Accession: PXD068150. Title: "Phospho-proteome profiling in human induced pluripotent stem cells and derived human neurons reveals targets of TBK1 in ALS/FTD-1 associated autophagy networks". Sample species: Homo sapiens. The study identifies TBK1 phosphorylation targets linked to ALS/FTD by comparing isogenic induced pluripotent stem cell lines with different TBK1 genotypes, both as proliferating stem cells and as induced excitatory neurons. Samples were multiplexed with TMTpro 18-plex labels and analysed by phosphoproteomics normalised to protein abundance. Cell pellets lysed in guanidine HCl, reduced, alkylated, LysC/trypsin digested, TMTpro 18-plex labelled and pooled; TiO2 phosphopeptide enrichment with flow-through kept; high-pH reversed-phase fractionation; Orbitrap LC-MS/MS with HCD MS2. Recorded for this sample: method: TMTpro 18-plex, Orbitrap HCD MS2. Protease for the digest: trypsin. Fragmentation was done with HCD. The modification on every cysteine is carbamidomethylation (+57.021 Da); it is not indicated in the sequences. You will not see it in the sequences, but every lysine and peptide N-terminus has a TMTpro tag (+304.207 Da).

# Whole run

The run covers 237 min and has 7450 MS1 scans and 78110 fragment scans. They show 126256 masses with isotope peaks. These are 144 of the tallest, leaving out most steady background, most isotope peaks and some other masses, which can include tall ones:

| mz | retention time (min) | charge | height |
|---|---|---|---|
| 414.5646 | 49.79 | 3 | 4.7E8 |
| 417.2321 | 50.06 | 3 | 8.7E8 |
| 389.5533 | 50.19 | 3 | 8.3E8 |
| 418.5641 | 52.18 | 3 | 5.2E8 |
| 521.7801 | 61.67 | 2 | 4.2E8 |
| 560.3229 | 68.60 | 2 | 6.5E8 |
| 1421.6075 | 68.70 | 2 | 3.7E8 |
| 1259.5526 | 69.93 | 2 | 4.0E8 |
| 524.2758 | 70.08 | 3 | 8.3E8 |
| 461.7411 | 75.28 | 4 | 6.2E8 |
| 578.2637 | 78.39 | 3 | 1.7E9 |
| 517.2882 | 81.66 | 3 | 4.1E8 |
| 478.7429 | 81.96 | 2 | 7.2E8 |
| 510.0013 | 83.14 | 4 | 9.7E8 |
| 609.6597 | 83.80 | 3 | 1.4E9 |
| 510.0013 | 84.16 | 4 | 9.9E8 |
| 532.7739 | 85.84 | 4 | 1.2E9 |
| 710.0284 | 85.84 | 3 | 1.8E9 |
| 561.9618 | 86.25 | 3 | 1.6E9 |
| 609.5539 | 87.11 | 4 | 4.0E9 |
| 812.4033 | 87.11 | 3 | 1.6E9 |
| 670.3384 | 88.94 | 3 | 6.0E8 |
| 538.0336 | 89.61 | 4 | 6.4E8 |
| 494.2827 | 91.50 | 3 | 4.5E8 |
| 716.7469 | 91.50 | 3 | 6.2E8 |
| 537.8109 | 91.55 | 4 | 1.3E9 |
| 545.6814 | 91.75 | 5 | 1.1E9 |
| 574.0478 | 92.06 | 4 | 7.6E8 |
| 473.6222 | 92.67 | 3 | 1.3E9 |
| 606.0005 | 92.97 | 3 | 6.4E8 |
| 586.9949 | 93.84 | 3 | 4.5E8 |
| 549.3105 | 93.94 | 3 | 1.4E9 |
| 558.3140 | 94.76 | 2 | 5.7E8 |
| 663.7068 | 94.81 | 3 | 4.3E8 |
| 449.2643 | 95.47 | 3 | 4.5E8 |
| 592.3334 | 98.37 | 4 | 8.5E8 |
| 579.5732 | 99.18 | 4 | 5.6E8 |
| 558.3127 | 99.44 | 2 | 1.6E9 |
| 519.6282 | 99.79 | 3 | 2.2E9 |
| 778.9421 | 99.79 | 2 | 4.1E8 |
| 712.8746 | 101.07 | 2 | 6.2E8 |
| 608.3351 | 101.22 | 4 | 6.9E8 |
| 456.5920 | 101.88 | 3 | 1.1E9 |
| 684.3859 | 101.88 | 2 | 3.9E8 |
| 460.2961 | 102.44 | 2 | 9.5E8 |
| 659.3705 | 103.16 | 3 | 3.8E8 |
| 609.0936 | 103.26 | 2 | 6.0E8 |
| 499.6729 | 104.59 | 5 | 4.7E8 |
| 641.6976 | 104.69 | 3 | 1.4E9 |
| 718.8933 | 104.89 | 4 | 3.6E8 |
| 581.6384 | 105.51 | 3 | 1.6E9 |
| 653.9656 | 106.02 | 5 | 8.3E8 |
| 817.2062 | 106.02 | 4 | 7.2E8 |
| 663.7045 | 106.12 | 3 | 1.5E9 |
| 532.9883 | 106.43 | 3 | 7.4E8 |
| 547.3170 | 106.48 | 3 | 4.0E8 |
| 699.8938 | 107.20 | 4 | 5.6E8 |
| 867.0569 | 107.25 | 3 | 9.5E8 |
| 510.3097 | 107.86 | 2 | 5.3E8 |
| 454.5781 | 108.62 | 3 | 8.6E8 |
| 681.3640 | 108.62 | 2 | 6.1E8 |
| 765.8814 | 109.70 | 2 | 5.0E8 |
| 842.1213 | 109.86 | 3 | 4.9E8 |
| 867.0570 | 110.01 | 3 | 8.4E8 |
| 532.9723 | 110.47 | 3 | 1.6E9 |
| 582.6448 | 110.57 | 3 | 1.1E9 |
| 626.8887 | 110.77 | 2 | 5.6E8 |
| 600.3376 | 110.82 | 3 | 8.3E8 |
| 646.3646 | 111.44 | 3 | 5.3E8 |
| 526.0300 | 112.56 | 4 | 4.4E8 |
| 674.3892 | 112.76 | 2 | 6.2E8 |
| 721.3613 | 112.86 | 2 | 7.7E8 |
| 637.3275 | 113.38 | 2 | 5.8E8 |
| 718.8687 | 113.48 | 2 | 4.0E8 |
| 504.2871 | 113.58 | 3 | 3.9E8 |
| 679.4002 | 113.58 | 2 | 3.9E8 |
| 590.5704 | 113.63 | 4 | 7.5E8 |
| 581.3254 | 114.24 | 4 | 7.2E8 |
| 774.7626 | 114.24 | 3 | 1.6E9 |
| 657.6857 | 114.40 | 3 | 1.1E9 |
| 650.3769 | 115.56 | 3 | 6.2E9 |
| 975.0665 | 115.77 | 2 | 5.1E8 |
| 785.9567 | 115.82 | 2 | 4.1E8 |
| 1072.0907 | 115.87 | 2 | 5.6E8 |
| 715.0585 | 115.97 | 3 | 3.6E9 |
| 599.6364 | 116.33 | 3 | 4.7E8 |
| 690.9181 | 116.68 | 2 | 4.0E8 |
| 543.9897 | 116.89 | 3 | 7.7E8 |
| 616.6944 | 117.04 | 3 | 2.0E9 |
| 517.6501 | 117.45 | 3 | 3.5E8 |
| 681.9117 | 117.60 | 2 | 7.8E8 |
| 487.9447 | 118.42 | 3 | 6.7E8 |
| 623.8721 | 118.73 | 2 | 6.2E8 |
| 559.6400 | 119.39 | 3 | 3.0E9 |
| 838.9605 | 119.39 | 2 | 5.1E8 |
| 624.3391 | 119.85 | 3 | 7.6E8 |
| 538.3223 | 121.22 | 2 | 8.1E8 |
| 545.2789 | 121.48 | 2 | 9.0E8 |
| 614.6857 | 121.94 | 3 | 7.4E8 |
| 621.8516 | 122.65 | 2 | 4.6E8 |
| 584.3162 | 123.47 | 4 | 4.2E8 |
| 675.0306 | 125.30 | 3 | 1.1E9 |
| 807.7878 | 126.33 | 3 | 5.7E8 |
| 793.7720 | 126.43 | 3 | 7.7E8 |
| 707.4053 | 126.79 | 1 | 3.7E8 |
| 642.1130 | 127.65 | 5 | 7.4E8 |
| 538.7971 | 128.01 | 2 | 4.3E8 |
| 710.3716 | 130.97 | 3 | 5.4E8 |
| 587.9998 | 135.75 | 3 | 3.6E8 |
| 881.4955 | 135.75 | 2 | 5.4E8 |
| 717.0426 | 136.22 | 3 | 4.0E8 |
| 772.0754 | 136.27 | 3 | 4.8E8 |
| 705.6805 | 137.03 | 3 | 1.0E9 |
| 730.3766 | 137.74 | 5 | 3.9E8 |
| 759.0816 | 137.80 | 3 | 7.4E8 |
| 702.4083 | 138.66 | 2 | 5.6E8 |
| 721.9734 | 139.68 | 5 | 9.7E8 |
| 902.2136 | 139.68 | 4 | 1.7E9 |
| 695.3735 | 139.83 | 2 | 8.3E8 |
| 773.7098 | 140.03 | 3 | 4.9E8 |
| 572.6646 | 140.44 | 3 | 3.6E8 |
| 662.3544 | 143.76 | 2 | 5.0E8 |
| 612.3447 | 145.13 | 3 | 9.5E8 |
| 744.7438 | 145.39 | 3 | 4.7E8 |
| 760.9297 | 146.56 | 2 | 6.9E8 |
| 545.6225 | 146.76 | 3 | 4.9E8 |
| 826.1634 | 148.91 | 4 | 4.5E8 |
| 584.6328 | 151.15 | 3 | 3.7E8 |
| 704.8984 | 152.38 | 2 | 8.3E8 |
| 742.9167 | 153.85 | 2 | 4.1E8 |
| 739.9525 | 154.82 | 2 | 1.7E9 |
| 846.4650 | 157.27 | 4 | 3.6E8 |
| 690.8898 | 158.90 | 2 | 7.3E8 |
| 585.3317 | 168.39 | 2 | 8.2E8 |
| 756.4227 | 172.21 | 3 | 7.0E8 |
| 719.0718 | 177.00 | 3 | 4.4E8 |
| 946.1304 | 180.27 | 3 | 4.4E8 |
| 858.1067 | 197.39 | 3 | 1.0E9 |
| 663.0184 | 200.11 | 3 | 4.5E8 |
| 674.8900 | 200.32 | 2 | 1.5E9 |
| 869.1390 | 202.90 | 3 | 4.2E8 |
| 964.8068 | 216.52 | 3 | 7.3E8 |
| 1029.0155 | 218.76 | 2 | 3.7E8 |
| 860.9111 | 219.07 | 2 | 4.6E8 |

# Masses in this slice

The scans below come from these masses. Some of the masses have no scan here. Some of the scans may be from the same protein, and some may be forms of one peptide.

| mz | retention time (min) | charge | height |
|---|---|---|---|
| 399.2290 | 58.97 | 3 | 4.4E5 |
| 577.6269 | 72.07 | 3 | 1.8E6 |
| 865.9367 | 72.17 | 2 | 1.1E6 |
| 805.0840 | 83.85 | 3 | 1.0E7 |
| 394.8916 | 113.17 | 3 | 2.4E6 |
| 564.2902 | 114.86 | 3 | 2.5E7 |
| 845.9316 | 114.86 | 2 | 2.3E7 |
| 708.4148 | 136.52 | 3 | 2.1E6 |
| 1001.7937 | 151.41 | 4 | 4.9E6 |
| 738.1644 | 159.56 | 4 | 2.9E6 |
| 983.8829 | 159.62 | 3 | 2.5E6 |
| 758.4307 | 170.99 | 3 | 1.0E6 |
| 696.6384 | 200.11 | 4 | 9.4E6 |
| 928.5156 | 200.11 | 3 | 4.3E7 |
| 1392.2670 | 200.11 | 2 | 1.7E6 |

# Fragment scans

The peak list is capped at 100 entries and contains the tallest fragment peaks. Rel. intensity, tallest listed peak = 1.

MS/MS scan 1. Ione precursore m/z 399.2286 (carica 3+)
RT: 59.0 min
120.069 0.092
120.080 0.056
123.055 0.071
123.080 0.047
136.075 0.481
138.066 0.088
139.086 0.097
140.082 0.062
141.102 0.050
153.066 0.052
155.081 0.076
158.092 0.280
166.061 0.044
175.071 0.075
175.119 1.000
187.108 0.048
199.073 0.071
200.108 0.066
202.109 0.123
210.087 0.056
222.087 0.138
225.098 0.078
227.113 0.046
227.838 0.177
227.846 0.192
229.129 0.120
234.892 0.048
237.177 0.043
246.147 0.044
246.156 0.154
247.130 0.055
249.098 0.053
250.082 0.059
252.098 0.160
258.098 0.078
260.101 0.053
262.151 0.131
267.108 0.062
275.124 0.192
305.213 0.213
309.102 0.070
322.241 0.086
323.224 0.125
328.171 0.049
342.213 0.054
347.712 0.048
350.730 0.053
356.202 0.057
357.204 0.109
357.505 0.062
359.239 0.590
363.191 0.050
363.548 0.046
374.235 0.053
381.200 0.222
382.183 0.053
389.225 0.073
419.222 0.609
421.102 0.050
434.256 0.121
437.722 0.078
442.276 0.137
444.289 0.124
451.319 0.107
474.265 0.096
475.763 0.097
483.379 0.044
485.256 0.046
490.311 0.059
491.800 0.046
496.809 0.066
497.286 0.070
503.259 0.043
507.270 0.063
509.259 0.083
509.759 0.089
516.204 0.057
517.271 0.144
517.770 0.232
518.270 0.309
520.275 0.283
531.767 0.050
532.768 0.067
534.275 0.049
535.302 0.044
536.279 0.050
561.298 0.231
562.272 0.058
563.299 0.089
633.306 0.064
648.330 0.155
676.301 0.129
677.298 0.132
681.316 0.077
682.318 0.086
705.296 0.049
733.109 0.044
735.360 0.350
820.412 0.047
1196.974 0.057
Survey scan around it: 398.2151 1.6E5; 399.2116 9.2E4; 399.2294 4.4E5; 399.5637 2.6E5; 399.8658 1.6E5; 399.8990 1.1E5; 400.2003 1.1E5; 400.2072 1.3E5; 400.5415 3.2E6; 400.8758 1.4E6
Peak assignments: 175.119 [y(1) +R], 246.156 [y(2) +A], 359.239 [y(3) +I], 474.265 [y(4) +D], 561.298 [y(5) +S], 648.330 [y(6) +S], 735.360 [y(7) +S], 419.222 [b(5)++], 475.763 [b(6)++ +I], 158.092 [y(1)-NH3], 229.129 [y(2)-NH3], 342.213 [y(3)-NH3], 820.412 [b(5)-NH3], 305.213 [cleaved tag]
Plausible peptides:
* RSSSDIAR - 0.99

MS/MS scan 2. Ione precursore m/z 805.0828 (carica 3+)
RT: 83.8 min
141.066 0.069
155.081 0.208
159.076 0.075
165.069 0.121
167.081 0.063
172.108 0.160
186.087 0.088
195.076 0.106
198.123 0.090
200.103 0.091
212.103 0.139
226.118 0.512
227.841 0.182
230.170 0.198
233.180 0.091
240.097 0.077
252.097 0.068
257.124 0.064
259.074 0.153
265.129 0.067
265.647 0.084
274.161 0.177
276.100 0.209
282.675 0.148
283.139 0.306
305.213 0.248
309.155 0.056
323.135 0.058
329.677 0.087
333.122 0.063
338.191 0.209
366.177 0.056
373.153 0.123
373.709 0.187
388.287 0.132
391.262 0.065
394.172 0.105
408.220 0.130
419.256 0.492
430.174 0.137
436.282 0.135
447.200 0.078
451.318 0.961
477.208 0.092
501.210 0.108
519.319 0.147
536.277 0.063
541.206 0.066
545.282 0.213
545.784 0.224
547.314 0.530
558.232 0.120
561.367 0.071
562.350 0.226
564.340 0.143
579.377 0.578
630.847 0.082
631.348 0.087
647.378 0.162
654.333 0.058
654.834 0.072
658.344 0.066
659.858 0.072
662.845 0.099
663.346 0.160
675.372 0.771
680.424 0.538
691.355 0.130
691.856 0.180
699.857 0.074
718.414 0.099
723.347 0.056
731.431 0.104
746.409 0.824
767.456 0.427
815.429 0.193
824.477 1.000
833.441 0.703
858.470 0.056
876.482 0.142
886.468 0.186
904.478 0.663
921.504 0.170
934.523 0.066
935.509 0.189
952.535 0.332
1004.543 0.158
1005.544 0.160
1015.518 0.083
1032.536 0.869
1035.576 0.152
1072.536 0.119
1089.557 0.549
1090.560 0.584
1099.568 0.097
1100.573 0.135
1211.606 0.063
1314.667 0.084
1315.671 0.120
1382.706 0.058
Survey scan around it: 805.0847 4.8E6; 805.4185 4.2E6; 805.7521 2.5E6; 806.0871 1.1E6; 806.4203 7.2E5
Peak assignments: 451.318 [y(1) +K], 579.377 [y(2) +Q], 680.424 [y(3) +T], 767.456 [y(4) +S], 824.477 [y(5) +G], 952.535 [y(6) +Q], 1099.568 [y(7) +M[+15.9949]], 662.845 [y(9)++ +PQ], 691.355 [y(10)++ +G], 419.256 [b(1) +N], 547.314 [b(2) +Q], 675.372 [b(3) +Q], 746.409 [b(4) +A], 833.441 [b(5) +S], 904.478 [b(6) +A], 1032.536 [b(7) +Q], 1089.557 [b(8) +G], 1314.667 [b(10) +PQ], 561.367 [y(2)-H2O], 562.350 [y(2)-NH3], 934.523 [y(6)-H2O], 935.509 [y(6)-NH3], 1035.576 [y(7)-CH4SO], 630.847 [y(9)-CH4SO++], 654.333 [y(9)-NH3++], 658.344 [b(3)-NH3], 815.429 [b(5)-H2O], 886.468 [b(6)-H2O], 1015.518 [b(7)-NH3], 1072.536 [b(8)-NH3], 391.262 [a(1)], 519.319 [a(2)], 647.378 [a(3)], 718.414 [a(4)], 876.482 [a(6)], 1004.543 [a(7)], 141.066 [int AS-H2O], 155.081 [int GP], 159.076 [int AS], 172.108 [int QA-CO], 186.087 [int QG], 198.123 [int PQ-CO], 200.103 [int QA], 226.118 [int PQ], 257.124 [int QQ], 276.100 [int QM[+15.9949]], 283.139 [int QGP], 333.122 [int M[+15.9949]QG], 373.153 [int PQM[+15.9949]], 430.174 [int GPQM[+15.9949]], 501.210 [int PQM[+15.9949]Q], 558.232 [int PQM[+15.9949]QG], 305.213 [cleaved tag], 631.348 [y(9)-CH4SO++ 13C], 654.834 [y(9)-NH3++ 13C], 663.346 [y(9)++ 13C], 691.856 [y(10)++ 13C], 1005.544 [a(7) 13C], 1090.560 [b(8) 13C], 1315.671 [b(10) 13C]
Plausible peptides:
* NQQASAQGPQM[+15.9949]QGSTQK - 0.99

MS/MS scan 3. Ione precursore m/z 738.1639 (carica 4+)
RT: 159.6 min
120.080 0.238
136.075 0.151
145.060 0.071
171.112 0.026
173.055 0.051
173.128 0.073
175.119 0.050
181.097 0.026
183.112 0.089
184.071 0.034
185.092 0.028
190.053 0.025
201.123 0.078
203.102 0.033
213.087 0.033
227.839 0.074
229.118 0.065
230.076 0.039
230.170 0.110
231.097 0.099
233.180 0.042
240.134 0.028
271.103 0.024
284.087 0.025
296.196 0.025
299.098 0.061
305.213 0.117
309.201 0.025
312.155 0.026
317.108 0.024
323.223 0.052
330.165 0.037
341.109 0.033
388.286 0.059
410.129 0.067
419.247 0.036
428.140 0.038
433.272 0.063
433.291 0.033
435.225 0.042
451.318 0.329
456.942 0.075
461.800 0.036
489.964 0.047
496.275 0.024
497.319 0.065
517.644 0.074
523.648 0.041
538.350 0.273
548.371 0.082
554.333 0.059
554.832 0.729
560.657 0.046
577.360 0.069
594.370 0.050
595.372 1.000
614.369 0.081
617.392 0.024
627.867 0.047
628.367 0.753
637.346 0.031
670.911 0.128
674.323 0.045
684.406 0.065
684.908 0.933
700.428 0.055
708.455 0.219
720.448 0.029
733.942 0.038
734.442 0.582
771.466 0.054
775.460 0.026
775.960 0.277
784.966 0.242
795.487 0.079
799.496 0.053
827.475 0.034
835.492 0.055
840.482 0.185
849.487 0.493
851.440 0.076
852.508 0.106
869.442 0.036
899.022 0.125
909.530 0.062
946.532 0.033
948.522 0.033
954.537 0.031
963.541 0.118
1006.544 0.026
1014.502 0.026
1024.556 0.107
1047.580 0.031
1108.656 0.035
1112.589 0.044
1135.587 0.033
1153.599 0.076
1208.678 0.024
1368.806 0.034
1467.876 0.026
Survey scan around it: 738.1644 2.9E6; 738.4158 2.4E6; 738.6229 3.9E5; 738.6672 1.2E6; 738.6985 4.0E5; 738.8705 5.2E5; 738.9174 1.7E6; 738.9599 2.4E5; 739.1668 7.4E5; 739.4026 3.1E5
Peak assignments: 451.318 [y(1) +K], 538.350 [y(2) +S], 595.372 [y(3) +G], 708.455 [y(4) +L], 795.487 [y(5) +S], 852.508 [y(6) +G], 909.530 [y(7) +G], 1024.556 [y(8) +N[+0.9840]], 1153.599 [y(9) +E], 433.272 [b(1) +Q], 433.291 [b(2)++ +K], 461.800 [b(3)++ +G], 497.319 [b(4)++ +A], 1108.656 [b(5) +D], 554.832 [b(5)++], 628.367 [b(6)++ +F], 1368.806 [b(7) +L], 684.908 [b(7)++], 1467.876 [b(8) +V], 734.442 [b(8)++], 784.966 [b(9)++ +T], 849.487 [b(10)++ +E], 899.022 [b(11)++ +V], 963.541 [b(12)++ +E], 577.360 [y(3)-H2O], 1006.544 [y(8)-H2O], 1135.587 [y(9)-H2O], 775.960 [b(9)-H2O++], 840.482 [b(10)-H2O++], 954.537 [b(12)-H2O++], 1112.589 [b(16)-H2O++], 145.060 [int GS], 171.112 [int LG], 173.055 [int N[+0.9840]G], 173.128 [int VT-CO], 183.112 [int VT-H2O], 201.123 [int VT], 203.102 [int TE-CO], 213.087 [int TE-H2O], 229.118 [int EV], 230.076 [int N[+0.9840]GG], 231.097 [int TE], 312.155 [int VTE-H2O], 317.108 [int N[+0.9840]GGS], 330.165 [int VTE], 120.080 [immonium F], 305.213 [cleaved tag]
Plausible peptides:
* QKGADFLVTEVEN[+0.9840]GGSLGSK - 0.99

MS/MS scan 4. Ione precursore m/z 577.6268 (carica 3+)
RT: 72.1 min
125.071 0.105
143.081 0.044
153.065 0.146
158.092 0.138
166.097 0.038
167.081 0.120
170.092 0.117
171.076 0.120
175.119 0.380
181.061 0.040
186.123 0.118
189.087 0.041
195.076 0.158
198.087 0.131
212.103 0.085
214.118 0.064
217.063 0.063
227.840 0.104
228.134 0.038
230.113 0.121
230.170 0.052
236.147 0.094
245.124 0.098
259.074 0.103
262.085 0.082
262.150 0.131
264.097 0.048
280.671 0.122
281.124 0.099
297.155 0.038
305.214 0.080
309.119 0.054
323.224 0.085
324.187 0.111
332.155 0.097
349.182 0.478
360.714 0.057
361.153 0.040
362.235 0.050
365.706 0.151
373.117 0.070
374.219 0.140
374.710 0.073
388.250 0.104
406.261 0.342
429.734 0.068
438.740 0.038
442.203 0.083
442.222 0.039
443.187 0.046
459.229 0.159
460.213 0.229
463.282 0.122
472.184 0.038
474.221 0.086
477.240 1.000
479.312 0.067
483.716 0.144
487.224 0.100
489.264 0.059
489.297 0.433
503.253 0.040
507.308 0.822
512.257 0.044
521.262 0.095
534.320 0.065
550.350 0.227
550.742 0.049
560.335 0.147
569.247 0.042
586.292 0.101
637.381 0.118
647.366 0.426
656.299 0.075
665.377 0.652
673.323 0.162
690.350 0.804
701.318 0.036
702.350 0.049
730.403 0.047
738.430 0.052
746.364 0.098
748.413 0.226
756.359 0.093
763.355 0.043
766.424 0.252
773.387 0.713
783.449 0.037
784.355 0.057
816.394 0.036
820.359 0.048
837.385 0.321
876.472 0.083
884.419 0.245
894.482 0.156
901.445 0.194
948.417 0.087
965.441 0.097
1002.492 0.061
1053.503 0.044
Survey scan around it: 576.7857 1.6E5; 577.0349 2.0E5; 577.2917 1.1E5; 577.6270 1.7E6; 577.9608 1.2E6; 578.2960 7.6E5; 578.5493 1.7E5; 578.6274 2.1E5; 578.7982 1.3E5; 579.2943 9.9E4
Peak assignments: 175.119 [y(1) +R], 262.150 [y(2) +S], 349.182 [y(3) +S], 477.240 [y(4) +Q], 690.350 [y(6) +NV], 837.385 [y(7) +M[+15.9949]], 965.441 [y(8) +Q], 406.261 [b(1) +T], 507.308 [b(2) +T], 665.377 [b(4) +AS], 766.424 [b(5) +T], 894.482 [b(6) +Q], 158.092 [y(1)-NH3], 245.124 [y(2)-NH3], 332.155 [y(3)-NH3], 459.229 [y(4)-H2O], 460.213 [y(4)-NH3], 673.323 [y(6)-NH3], 773.387 [y(7)-CH4SO], 820.359 [y(7)-NH3], 901.445 [y(8)-CH4SO], 948.417 [y(8)-NH3], 474.221 [y(8)-H2O++], 1002.492 [y(9)-CH4SO], 489.297 [b(2)-H2O], 560.335 [b(3)-H2O], 647.366 [b(4)-H2O], 748.413 [b(5)-H2O], 876.472 [b(6)-H2O], 479.312 [a(2)], 550.350 [a(3)], 637.381 [a(4)], 738.430 [a(5)], 171.076 [int ST-H2O], 186.123 [int NV-CO], 189.087 [int ST], 212.103 [int TQ-H2O], 214.118 [int NV], 228.134 [int VQ], 230.113 [int TQ], 262.085 [int M[+15.9949]N], 361.153 [int M[+15.9949]NV], 305.214 [cleaved tag]
Plausible peptides:
* TTASTQM[+15.9949]NVQSSR - 0.99

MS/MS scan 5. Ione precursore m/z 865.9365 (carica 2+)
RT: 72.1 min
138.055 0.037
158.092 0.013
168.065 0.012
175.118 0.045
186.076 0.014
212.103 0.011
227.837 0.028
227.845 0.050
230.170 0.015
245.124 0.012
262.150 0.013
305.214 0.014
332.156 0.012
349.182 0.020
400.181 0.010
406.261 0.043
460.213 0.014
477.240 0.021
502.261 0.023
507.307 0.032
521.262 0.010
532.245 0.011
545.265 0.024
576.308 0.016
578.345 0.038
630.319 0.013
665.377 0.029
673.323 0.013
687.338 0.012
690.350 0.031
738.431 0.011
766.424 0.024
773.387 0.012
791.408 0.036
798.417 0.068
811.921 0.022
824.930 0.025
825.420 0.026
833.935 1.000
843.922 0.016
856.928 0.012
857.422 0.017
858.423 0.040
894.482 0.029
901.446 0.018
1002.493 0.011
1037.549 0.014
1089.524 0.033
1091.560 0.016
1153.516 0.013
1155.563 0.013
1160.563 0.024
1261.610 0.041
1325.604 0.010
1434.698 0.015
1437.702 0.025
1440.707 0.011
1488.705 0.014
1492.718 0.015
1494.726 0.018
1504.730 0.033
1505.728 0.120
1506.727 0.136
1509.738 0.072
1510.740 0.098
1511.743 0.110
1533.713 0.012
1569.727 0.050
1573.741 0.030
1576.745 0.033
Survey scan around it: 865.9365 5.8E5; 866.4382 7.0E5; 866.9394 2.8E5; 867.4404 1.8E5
The same neutral mass as scan 4, at another charge and at about the same time. Shared peaks include scan 4's b(4), b(5), b(6), y(1), y(2), y(3), y(4) and y(6).
Peak assignments: 175.118 [y(1) +R], 262.150 [y(2) +S], 349.182 [y(3) +S], 477.240 [y(4) +Q], 576.308 [y(5) +V], 690.350 [y(6) +N], 1153.516 [y(10)], 1325.604 [y(12) +TA], 406.261 [b(1) +T], 507.307 [b(2) +T], 578.345 [b(3) +A], 665.377 [b(4) +S], 766.424 [b(5) +T], 894.482 [b(6) +Q], 1155.563 [b(8) +M[+15.9949]N], 158.092 [y(1)-NH3], 245.124 [y(2)-NH3], 332.156 [y(3)-NH3], 460.213 [y(4)-NH3], 673.323 [y(6)-NH3], 773.387 [y(7)-CH4SO], 901.446 [y(8)-CH4SO], 1002.493 [y(9)-CH4SO], 1089.524 [y(10)-CH4SO], 1160.563 [y(11)-CH4SO], 1261.610 [y(12)-CH4SO], 1091.560 [b(8)-CH4SO], 738.431 [a(5)], 833.935 [parent-CH4SO++], 856.928 [parent-H2O++], 857.422 [parent-NH3++], 305.214 [cleaved tag]
Plausible peptides:
* TTASTQM[+15.9949]NVQSSR - 0.99

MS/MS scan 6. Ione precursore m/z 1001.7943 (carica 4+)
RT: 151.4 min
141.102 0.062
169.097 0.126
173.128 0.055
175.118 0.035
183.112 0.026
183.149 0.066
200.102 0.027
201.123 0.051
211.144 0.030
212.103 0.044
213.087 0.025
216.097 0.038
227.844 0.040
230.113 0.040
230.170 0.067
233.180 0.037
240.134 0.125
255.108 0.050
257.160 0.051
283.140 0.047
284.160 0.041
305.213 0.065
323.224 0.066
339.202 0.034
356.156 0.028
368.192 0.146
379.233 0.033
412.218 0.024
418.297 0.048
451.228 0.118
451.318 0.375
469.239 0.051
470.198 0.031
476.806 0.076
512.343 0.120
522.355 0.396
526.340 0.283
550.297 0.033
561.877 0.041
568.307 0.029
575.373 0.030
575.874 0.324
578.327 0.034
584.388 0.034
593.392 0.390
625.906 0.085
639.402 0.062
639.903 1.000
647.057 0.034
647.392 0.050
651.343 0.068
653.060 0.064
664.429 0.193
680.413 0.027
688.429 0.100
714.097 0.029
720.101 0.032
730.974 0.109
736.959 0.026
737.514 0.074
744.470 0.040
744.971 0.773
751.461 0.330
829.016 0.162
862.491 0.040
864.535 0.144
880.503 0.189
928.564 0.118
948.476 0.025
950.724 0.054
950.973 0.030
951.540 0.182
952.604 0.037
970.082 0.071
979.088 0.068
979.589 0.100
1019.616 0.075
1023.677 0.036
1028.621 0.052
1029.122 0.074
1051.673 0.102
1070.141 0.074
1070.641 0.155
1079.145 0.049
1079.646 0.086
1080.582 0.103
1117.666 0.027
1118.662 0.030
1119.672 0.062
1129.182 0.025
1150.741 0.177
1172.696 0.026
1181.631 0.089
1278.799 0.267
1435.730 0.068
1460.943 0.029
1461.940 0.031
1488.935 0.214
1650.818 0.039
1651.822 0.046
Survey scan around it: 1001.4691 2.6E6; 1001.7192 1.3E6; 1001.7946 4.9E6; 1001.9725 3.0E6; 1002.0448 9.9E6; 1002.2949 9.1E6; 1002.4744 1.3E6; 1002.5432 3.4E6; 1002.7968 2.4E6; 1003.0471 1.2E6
Peak assignments: 451.318 [y(1) +K], 522.355 [y(2) +A], 593.392 [y(3) +A], 664.429 [y(4) +A], 751.461 [y(5) +S], 880.503 [y(6) +E], 951.540 [y(7) +A], 1080.582 [y(8) +E], 1181.631 [y(9) +T], 737.514 [b(1) +K], 952.604 [b(4) +GTG], 476.806 [b(4)++], 1051.673 [b(5) +V], 526.340 [b(5)++], 1150.741 [b(6) +V], 575.874 [b(6)++], 1278.799 [b(7) +Q], 639.903 [b(7)++], 688.429 [b(8)++ +P], 1488.935 [b(9) +L], 744.971 [b(9)++], 829.016 [b(11)++ +PA], 864.535 [b(12)++ +A], 928.564 [b(13)++ +Q], 979.088 [b(14)++ +T], 1028.621 [b(15)++ +V], 1079.145 [b(16)++ +T], 862.491 [y(6)-H2O], 1435.730 [y(12)-H3PO4], 1650.818 [y(14)-H3PO4], 970.082 [b(14)-H2O++], 1019.616 [b(15)-H2O++], 1070.141 [b(16)-H2O++], 1070.641 [b(16)-NH3++], 1119.672 [b(17)-H2O++], 1023.677 [a(5)], 1460.943 [a(9)], 141.102 [int PA-CO], 169.097 [int PA], 173.128 [int TV-CO], 183.112 [int TV-H2O], 183.149 [int PL-CO], 200.102 [int AQ], 201.123 [int TV], 211.144 [int PL], 212.103 [int QT-H2O], 216.097 [int SQ], 230.113 [int QT], 240.134 [int PAA], 339.202 [int QPL], 368.192 [int PAAQ], 379.233 [int PLPA], 469.239 [int PAAQT], 568.307 [int PAAQTV], 578.327 [int PLPAAQ], 305.213 [cleaved tag], 979.589 [b(14)++ 13C], 1029.122 [b(15)++ 13C], 1079.646 [b(16)++ 13C], 1461.940 [a(9) 13C], 1651.822 [y(14)-H3PO4 13C]
Plausible peptides:
* KGTGVVQPLPAAQTVTVSQGS[+79.9663]QTEAESAAAK - 0.65
* KGTGVVQPLPAAQTVTVS[+79.9663]QGSQTEAESAAAK - 0.10
* KGTGVVQPLPAAQT[+79.9663]VTVSQGSQTEAESAAAK - 0.10
* KGTGVVQPLPAAQTVT[+79.9663]VSQGSQTEAESAAAK - 0.05
Same sequence; the site is what is uncertain.

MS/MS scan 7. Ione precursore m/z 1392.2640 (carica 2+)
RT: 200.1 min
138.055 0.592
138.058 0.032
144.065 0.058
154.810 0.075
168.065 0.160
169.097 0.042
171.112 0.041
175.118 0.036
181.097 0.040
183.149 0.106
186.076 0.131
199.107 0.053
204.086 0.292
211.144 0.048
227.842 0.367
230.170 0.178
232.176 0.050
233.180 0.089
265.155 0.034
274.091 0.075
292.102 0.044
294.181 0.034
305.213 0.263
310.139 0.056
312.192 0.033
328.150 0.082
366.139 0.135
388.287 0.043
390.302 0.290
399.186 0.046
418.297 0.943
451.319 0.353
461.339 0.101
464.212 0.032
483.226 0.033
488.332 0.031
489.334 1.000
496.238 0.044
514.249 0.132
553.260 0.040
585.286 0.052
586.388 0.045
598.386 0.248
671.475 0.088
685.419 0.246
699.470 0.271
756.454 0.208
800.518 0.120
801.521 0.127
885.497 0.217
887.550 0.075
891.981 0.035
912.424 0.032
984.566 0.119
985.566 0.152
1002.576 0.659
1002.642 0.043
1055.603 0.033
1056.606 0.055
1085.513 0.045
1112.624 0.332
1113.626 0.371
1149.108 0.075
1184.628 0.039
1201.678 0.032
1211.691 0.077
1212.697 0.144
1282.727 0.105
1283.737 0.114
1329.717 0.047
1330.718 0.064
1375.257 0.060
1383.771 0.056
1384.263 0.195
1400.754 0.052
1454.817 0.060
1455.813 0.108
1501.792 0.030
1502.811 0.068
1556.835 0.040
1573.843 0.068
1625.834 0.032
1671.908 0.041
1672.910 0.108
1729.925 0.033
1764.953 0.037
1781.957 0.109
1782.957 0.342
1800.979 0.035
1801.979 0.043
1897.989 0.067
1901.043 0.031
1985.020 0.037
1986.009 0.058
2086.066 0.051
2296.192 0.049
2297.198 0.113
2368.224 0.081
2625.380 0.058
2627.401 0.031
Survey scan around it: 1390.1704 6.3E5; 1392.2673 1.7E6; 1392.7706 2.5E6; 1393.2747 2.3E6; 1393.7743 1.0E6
Peak assignments: 451.319 [y(1) +K], 598.386 [y(2) +F], 685.419 [y(3) +S], 756.454 [y(4) +A], 885.497 [y(5) +E], 984.566 [y(6) +V], 1055.603 [y(7) +A], 1112.624 [y(8) +G], 1211.691 [y(9) +V], 1282.727 [y(10) +A], 1383.771 [y(11) +T], 1454.817 [y(12) +A], 1781.957 [y(15) +PTE], 418.297 [b(1) +L], 489.334 [b(2) +A], 586.388 [b(3) +P], 699.470 [b(4) +I], 800.518 [b(5) +T], 887.550 [b(6) +S], 1002.576 [b(7) +D], 1329.717 [b(10) +PTE], 1400.754 [b(11) +A], 1501.792 [b(12) +T], 1671.908 [b(14) +AV], 390.302 [a(1)], 461.339 [a(2)], 671.475 [a(4)], 169.097 [int AP], 171.112 [int AV], 181.097 [int PT-H2O], 183.149 [int PI-CO], 199.107 [int PT], 211.144 [int PI], 294.181 [int PIT-H2O], 310.139 [int PTE-H2O], 312.192 [int PIT], 328.150 [int PTE], 399.186 [int PTEA], 514.249 [int PITSD], 305.213 [cleaved tag], 1113.626 [y(8) 13C], 1283.737 [y(10) 13C], 1330.718 [b(10) 13C]
Plausible peptides:
* LAPITSDPTEATAVGAVEASFK - 0.99

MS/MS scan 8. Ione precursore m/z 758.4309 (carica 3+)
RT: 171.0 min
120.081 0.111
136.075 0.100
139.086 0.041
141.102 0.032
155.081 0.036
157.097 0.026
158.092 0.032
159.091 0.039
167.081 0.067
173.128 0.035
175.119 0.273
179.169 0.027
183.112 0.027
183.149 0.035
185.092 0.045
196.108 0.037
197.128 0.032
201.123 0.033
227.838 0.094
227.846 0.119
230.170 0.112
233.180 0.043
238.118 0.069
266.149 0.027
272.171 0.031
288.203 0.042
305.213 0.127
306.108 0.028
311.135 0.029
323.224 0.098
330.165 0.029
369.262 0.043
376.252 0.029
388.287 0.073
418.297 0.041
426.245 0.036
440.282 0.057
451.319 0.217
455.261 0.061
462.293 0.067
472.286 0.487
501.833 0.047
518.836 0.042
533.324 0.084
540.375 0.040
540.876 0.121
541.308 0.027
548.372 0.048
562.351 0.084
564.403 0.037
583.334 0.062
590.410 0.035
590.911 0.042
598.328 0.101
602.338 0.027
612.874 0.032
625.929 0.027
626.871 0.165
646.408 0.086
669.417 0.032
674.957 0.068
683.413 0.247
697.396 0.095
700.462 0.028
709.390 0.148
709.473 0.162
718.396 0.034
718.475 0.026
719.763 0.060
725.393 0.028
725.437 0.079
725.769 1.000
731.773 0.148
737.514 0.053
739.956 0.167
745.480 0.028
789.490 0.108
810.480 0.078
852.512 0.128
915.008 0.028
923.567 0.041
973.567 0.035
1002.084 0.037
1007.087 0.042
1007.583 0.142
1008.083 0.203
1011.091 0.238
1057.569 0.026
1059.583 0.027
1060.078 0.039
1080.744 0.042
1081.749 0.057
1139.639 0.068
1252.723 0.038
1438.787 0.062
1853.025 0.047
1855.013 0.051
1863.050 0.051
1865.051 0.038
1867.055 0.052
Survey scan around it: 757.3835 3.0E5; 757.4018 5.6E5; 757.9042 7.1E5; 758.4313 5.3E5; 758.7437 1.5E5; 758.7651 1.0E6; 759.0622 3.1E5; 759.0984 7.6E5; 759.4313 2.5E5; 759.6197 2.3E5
Peak assignments: 175.119 [y(1) +R], 288.203 [y(2) +I], 472.286 [y(4) +PS], 737.514 [b(1) +K], 369.262 [b(1)++], 462.293 [b(3)++ +GE], 518.836 [b(4)++ +I], 562.351 [b(5)++ +S], 626.871 [b(6)++ +E], 683.413 [b(7)++ +L], 739.956 [b(8)++ +L], 789.490 [b(9)++ +V], 158.092 [y(1)-NH3], 455.261 [y(4)-NH3], 541.308 [y(5)-H3PO4], 598.328 [y(6)-H3PO4], 697.396 [y(7)-H3PO4], 810.480 [y(8)-H3PO4], 1139.639 [y(11)-H3PO4], 1438.787 [y(14)-H3PO4], 852.512 [b(11)-H3PO4++], 725.769 [parent-H3PO4+++], 157.097 [int VG], 167.081 [int PS-H2O], 173.128 [int IS-CO], 183.112 [int IS-H2O], 185.092 [int PS], 201.123 [int IS], 330.165 [int EIS], 305.213 [cleaved tag]
Plausible peptides:
* KGEISELLVGS[+79.9663]PSIR - 0.99

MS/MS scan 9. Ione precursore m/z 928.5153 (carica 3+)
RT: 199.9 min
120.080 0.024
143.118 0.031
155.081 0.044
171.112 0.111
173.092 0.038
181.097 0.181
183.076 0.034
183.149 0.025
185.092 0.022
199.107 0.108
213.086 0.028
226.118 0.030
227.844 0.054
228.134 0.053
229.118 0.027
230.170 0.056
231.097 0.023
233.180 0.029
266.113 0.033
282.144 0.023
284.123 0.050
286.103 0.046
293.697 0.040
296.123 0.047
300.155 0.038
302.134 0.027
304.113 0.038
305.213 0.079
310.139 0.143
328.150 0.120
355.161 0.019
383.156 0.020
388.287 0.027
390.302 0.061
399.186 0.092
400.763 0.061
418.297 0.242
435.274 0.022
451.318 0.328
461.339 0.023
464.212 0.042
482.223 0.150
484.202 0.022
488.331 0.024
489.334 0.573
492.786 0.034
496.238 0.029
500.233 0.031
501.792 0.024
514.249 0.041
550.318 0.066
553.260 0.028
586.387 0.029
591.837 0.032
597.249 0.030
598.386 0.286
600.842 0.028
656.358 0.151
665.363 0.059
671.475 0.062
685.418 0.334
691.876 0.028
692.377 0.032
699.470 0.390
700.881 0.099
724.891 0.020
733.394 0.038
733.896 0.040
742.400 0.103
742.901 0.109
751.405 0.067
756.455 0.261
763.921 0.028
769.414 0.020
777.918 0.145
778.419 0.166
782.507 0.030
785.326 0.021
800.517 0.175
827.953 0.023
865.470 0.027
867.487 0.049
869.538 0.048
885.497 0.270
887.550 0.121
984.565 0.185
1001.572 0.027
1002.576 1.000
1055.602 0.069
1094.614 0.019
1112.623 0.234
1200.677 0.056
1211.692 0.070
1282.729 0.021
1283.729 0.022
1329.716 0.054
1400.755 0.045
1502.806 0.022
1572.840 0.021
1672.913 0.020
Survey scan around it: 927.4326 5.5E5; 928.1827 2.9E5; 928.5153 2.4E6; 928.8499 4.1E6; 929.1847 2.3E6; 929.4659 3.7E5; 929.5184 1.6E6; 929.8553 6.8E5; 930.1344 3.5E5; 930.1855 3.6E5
Same neutral mass as scan 7, in a different charge state and at about the same time. Recurring here: that scan's y(3), y(4), y(5), y(6), y(7), y(8), y(9) and y(10).
Peak assignments: 451.318 [y(1) +K], 598.386 [y(2) +F], 685.418 [y(3) +S], 756.455 [y(4) +A], 885.497 [y(5) +E], 984.565 [y(6) +V], 492.786 [y(6)++], 1055.602 [y(7) +A], 1112.623 [y(8) +G], 1211.692 [y(9) +V], 1282.729 [y(10) +A], 418.297 [b(1) +L], 489.334 [b(2) +A], 586.387 [b(3) +P], 699.470 [b(4) +I], 800.517 [b(5) +T], 887.550 [b(6) +S], 1002.576 [b(7) +D], 1200.677 [b(9) +PT], 1329.716 [b(10) +E], 1400.755 [b(11) +A], 1572.840 [b(13) +TA], 867.487 [y(5)-H2O], 1094.614 [y(8)-H2O], 782.507 [b(5)-H2O], 869.538 [b(6)-H2O], 390.302 [a(1)], 461.339 [a(2)], 671.475 [a(4)], 143.118 [int AV-CO], 155.081 [int AT-H2O], 171.112 [int AV], 173.092 [int AT], 181.097 [int PT-H2O], 185.092 [int DP-CO], 199.107 [int PT], 213.086 [int DP], 228.134 [int AVG], 229.118 [int VE], 231.097 [int TE], 282.144 [int AVE-H2O], 284.123 [int TEA-H2O], 286.103 [int TSD-H2O], 300.155 [int AVE], 302.134 [int TEA], 304.113 [int TSD], 310.139 [int PTE-H2O], 328.150 [int PTE], 399.186 [int PTEA], 500.233 [int PTEAT], 514.249 [int PITSD], 120.080 [immonium F], 305.213 [cleaved tag], 1283.729 [y(10) 13C]
Plausible peptides:
* LAPITSDPTEATAVGAVEASFK - 0.99

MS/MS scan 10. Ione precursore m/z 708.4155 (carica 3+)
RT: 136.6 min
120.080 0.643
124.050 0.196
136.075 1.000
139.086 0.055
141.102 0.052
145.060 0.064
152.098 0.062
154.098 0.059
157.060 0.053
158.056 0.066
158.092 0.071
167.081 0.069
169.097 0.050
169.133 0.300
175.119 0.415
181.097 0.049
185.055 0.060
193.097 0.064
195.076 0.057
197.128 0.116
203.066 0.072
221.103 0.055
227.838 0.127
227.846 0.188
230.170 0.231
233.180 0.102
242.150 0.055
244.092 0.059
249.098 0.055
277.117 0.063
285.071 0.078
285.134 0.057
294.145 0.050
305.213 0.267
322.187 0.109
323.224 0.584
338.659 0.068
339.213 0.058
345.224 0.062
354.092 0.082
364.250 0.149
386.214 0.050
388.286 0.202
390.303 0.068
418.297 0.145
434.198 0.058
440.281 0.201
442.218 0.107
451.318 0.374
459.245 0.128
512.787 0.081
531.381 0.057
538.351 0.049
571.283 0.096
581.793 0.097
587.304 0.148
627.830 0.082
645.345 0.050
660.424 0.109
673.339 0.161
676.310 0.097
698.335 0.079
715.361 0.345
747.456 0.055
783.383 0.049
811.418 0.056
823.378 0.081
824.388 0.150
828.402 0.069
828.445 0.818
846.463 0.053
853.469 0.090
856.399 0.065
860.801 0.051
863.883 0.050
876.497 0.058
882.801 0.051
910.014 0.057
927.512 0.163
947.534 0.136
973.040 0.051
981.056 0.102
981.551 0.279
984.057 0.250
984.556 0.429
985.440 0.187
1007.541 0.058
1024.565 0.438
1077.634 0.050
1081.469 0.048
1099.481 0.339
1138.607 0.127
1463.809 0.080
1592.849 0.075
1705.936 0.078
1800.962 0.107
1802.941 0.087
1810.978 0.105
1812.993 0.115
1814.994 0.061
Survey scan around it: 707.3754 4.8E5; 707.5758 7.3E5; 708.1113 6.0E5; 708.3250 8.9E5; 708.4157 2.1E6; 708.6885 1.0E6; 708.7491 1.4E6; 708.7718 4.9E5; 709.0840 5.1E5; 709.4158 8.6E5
Peak assignments: 451.318 [y(1) +K], 1077.634 [y(6)], 1463.809 [y(10)], 1592.849 [y(11) +E], 1705.936 [y(12) +L], 853.469 [y(12)++], 418.297 [b(1) +L], 531.381 [b(2) +L], 660.424 [b(3) +E], 747.456 [b(4) +S], 876.497 [b(5) +E], 947.534 [b(6) +A], 828.445 [b(12)-NH3++], 390.303 [a(1)], 305.213 [cleaved tag]
Plausible peptides:
* LLESEAVNENLRK - 0.99

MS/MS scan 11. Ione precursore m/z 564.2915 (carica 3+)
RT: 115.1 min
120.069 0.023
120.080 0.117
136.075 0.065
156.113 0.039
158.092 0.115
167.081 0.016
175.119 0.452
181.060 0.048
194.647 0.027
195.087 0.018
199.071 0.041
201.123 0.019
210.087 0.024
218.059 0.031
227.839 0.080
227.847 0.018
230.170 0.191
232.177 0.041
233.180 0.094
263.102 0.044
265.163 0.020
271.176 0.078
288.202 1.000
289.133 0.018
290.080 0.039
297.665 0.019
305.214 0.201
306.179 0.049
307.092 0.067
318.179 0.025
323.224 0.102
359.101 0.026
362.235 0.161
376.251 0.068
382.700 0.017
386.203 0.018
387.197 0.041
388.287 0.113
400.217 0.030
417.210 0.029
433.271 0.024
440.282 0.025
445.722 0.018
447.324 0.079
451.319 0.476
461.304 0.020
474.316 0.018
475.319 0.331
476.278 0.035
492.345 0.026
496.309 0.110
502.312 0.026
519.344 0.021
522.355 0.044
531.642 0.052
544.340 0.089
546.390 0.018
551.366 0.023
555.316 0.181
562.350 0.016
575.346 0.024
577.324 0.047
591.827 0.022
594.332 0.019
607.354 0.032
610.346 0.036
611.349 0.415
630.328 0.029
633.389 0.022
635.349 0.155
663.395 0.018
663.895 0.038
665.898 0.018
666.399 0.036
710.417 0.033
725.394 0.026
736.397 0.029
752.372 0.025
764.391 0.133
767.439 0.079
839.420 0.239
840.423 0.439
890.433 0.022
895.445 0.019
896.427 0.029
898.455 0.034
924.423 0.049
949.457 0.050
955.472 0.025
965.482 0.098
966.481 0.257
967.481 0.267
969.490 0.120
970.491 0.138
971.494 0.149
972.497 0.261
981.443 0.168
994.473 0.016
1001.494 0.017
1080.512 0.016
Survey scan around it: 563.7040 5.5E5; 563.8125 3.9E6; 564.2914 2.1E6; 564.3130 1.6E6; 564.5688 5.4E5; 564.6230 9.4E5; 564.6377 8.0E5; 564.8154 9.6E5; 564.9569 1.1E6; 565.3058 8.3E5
Peak assignments: 451.319 [y(1) +K], 611.349 [y(2) +C], 306.179 [y(2)++], 710.417 [y(3) +V], 767.439 [y(4) +G], 362.235 [b(1) +G], 475.319 [b(2) +I], 635.349 [b(3) +C], 764.391 [b(4) +E], 924.423 [b(5) +C], 981.443 [b(6) +G], 1080.512 [b(7) +V], 297.665 [y(2)-NH3++], 447.324 [a(2)], 607.354 [a(3)], 736.397 [a(4)], 896.427 [a(5)], 305.214 [cleaved tag]
Plausible peptides:
* GICECGVCK - 0.99

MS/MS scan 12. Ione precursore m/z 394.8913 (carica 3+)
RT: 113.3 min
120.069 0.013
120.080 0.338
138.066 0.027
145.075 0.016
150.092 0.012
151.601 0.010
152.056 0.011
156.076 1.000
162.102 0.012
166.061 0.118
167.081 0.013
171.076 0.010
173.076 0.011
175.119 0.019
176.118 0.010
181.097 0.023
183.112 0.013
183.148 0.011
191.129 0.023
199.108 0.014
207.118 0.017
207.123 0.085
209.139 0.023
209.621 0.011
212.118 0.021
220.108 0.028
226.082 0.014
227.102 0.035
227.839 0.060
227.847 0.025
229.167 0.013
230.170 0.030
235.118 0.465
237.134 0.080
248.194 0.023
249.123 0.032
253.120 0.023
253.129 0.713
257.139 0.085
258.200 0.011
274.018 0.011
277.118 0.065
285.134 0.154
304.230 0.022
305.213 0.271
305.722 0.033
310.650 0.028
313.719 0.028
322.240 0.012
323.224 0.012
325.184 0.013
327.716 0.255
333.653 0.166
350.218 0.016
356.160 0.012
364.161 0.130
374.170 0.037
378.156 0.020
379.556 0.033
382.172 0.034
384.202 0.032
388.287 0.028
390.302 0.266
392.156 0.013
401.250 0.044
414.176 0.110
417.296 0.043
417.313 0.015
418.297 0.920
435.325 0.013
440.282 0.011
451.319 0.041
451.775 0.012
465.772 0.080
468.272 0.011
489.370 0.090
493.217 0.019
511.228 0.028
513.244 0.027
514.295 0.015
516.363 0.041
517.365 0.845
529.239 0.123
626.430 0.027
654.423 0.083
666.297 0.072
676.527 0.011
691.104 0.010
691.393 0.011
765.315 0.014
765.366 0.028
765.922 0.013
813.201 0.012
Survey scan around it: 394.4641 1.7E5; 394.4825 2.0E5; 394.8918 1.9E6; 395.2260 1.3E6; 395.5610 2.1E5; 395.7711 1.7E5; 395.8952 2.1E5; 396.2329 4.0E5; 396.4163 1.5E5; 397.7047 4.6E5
Peak assignments: 156.076 [y(1) +H], 253.129 [y(2) +P], 382.172 [y(3) +E], 529.239 [y(4) +F], 666.297 [y(5) +H], 333.653 [y(5)++], 765.366 [y(6) +V], 418.297 [b(1) +L], 517.365 [b(2) +V], 654.423 [b(3) +H], 327.716 [b(3)++], 401.250 [b(4)++ +F], 465.772 [b(5)++ +E], 514.295 [b(6)++ +P], 138.066 [y(1)-H2O], 235.118 [y(2)-H2O], 364.161 [y(3)-H2O], 511.228 [y(4)-H2O], 390.302 [a(1)], 489.370 [a(2)], 626.430 [a(3)], 199.108 [int EP-CO], 209.139 [int VH-CO], 227.102 [int EP], 237.134 [int VH], 249.123 [int FE-CO], 257.139 [int HF-CO], 277.118 [int FE], 285.134 [int HF], 356.160 [int FEP-H2O], 374.170 [int FEP], 384.202 [int VHF], 414.176 [int HFE], 513.244 [int VHFE], 120.080 [immonium F], 305.213 [cleaved tag]
Plausible peptides:
* LVHFEPH - 0.99

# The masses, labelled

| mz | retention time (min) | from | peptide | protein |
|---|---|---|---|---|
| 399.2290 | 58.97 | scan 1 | RSSSDIAR | PHC1 |
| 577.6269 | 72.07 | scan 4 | TTASTQM[+15.9949]NVQSSR | KIF21A (or a close relative) |
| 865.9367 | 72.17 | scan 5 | TTASTQM[+15.9949]NVQSSR | KIF21A (or a close relative) |
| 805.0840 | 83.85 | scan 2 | NQQASAQGPQM[+15.9949]QGSTQK | PHC1 |
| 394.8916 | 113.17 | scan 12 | LVHFEPH | MTARC1 |
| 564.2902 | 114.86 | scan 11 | GICECGVCK | ITGB1 |
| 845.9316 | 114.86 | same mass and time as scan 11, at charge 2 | GICECGVCK | ITGB1 |
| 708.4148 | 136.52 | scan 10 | LLESEAVNENLRK | KIF21A |
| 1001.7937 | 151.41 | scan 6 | KGTGVVQPLPAAQTVTVSQGS[+79.9663]QTEAESAAAK (site uncertain) | PHC1 |
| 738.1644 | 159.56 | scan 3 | QKGADFLVTEVEN[+0.9840]GGSLGSK | PKM |
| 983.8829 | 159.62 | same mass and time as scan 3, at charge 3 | QKGADFLVTEVEN[+0.9840]GGSLGSK | PKM |
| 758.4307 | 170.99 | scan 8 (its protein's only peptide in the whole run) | KGEISELLVGS[+79.9663]PSIR | BSDC1 (rests on one peptide) |
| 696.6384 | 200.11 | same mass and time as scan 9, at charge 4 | LAPITSDPTEATAVGAVEASFK | PKM |
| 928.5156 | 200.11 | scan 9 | LAPITSDPTEATAVGAVEASFK | PKM |
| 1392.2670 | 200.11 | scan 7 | LAPITSDPTEATAVGAVEASFK | PKM |

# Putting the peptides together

- Scans 1, 2 and 6: 3 peptides of Polyhomeotic-like protein 1 (PHC1, P78364). These scans cover residues 212-228, 307-337 and 860-867 of its 1004 residues.
- Scans 3, 7 and 9: 2 peptides of Pyruvate kinase PKM (PKM, P14618). These scans cover residues 187-206 and 401-422 of its 531 residues.
- Scans 4, 5 and 10: 2 peptides of Kinesin-like protein KIF21A (KIF21A, Q7Z4S6). These scans cover residues 213-225 and 493-505 of its 1674 residues. 1 of the peptides could also come from a close relative.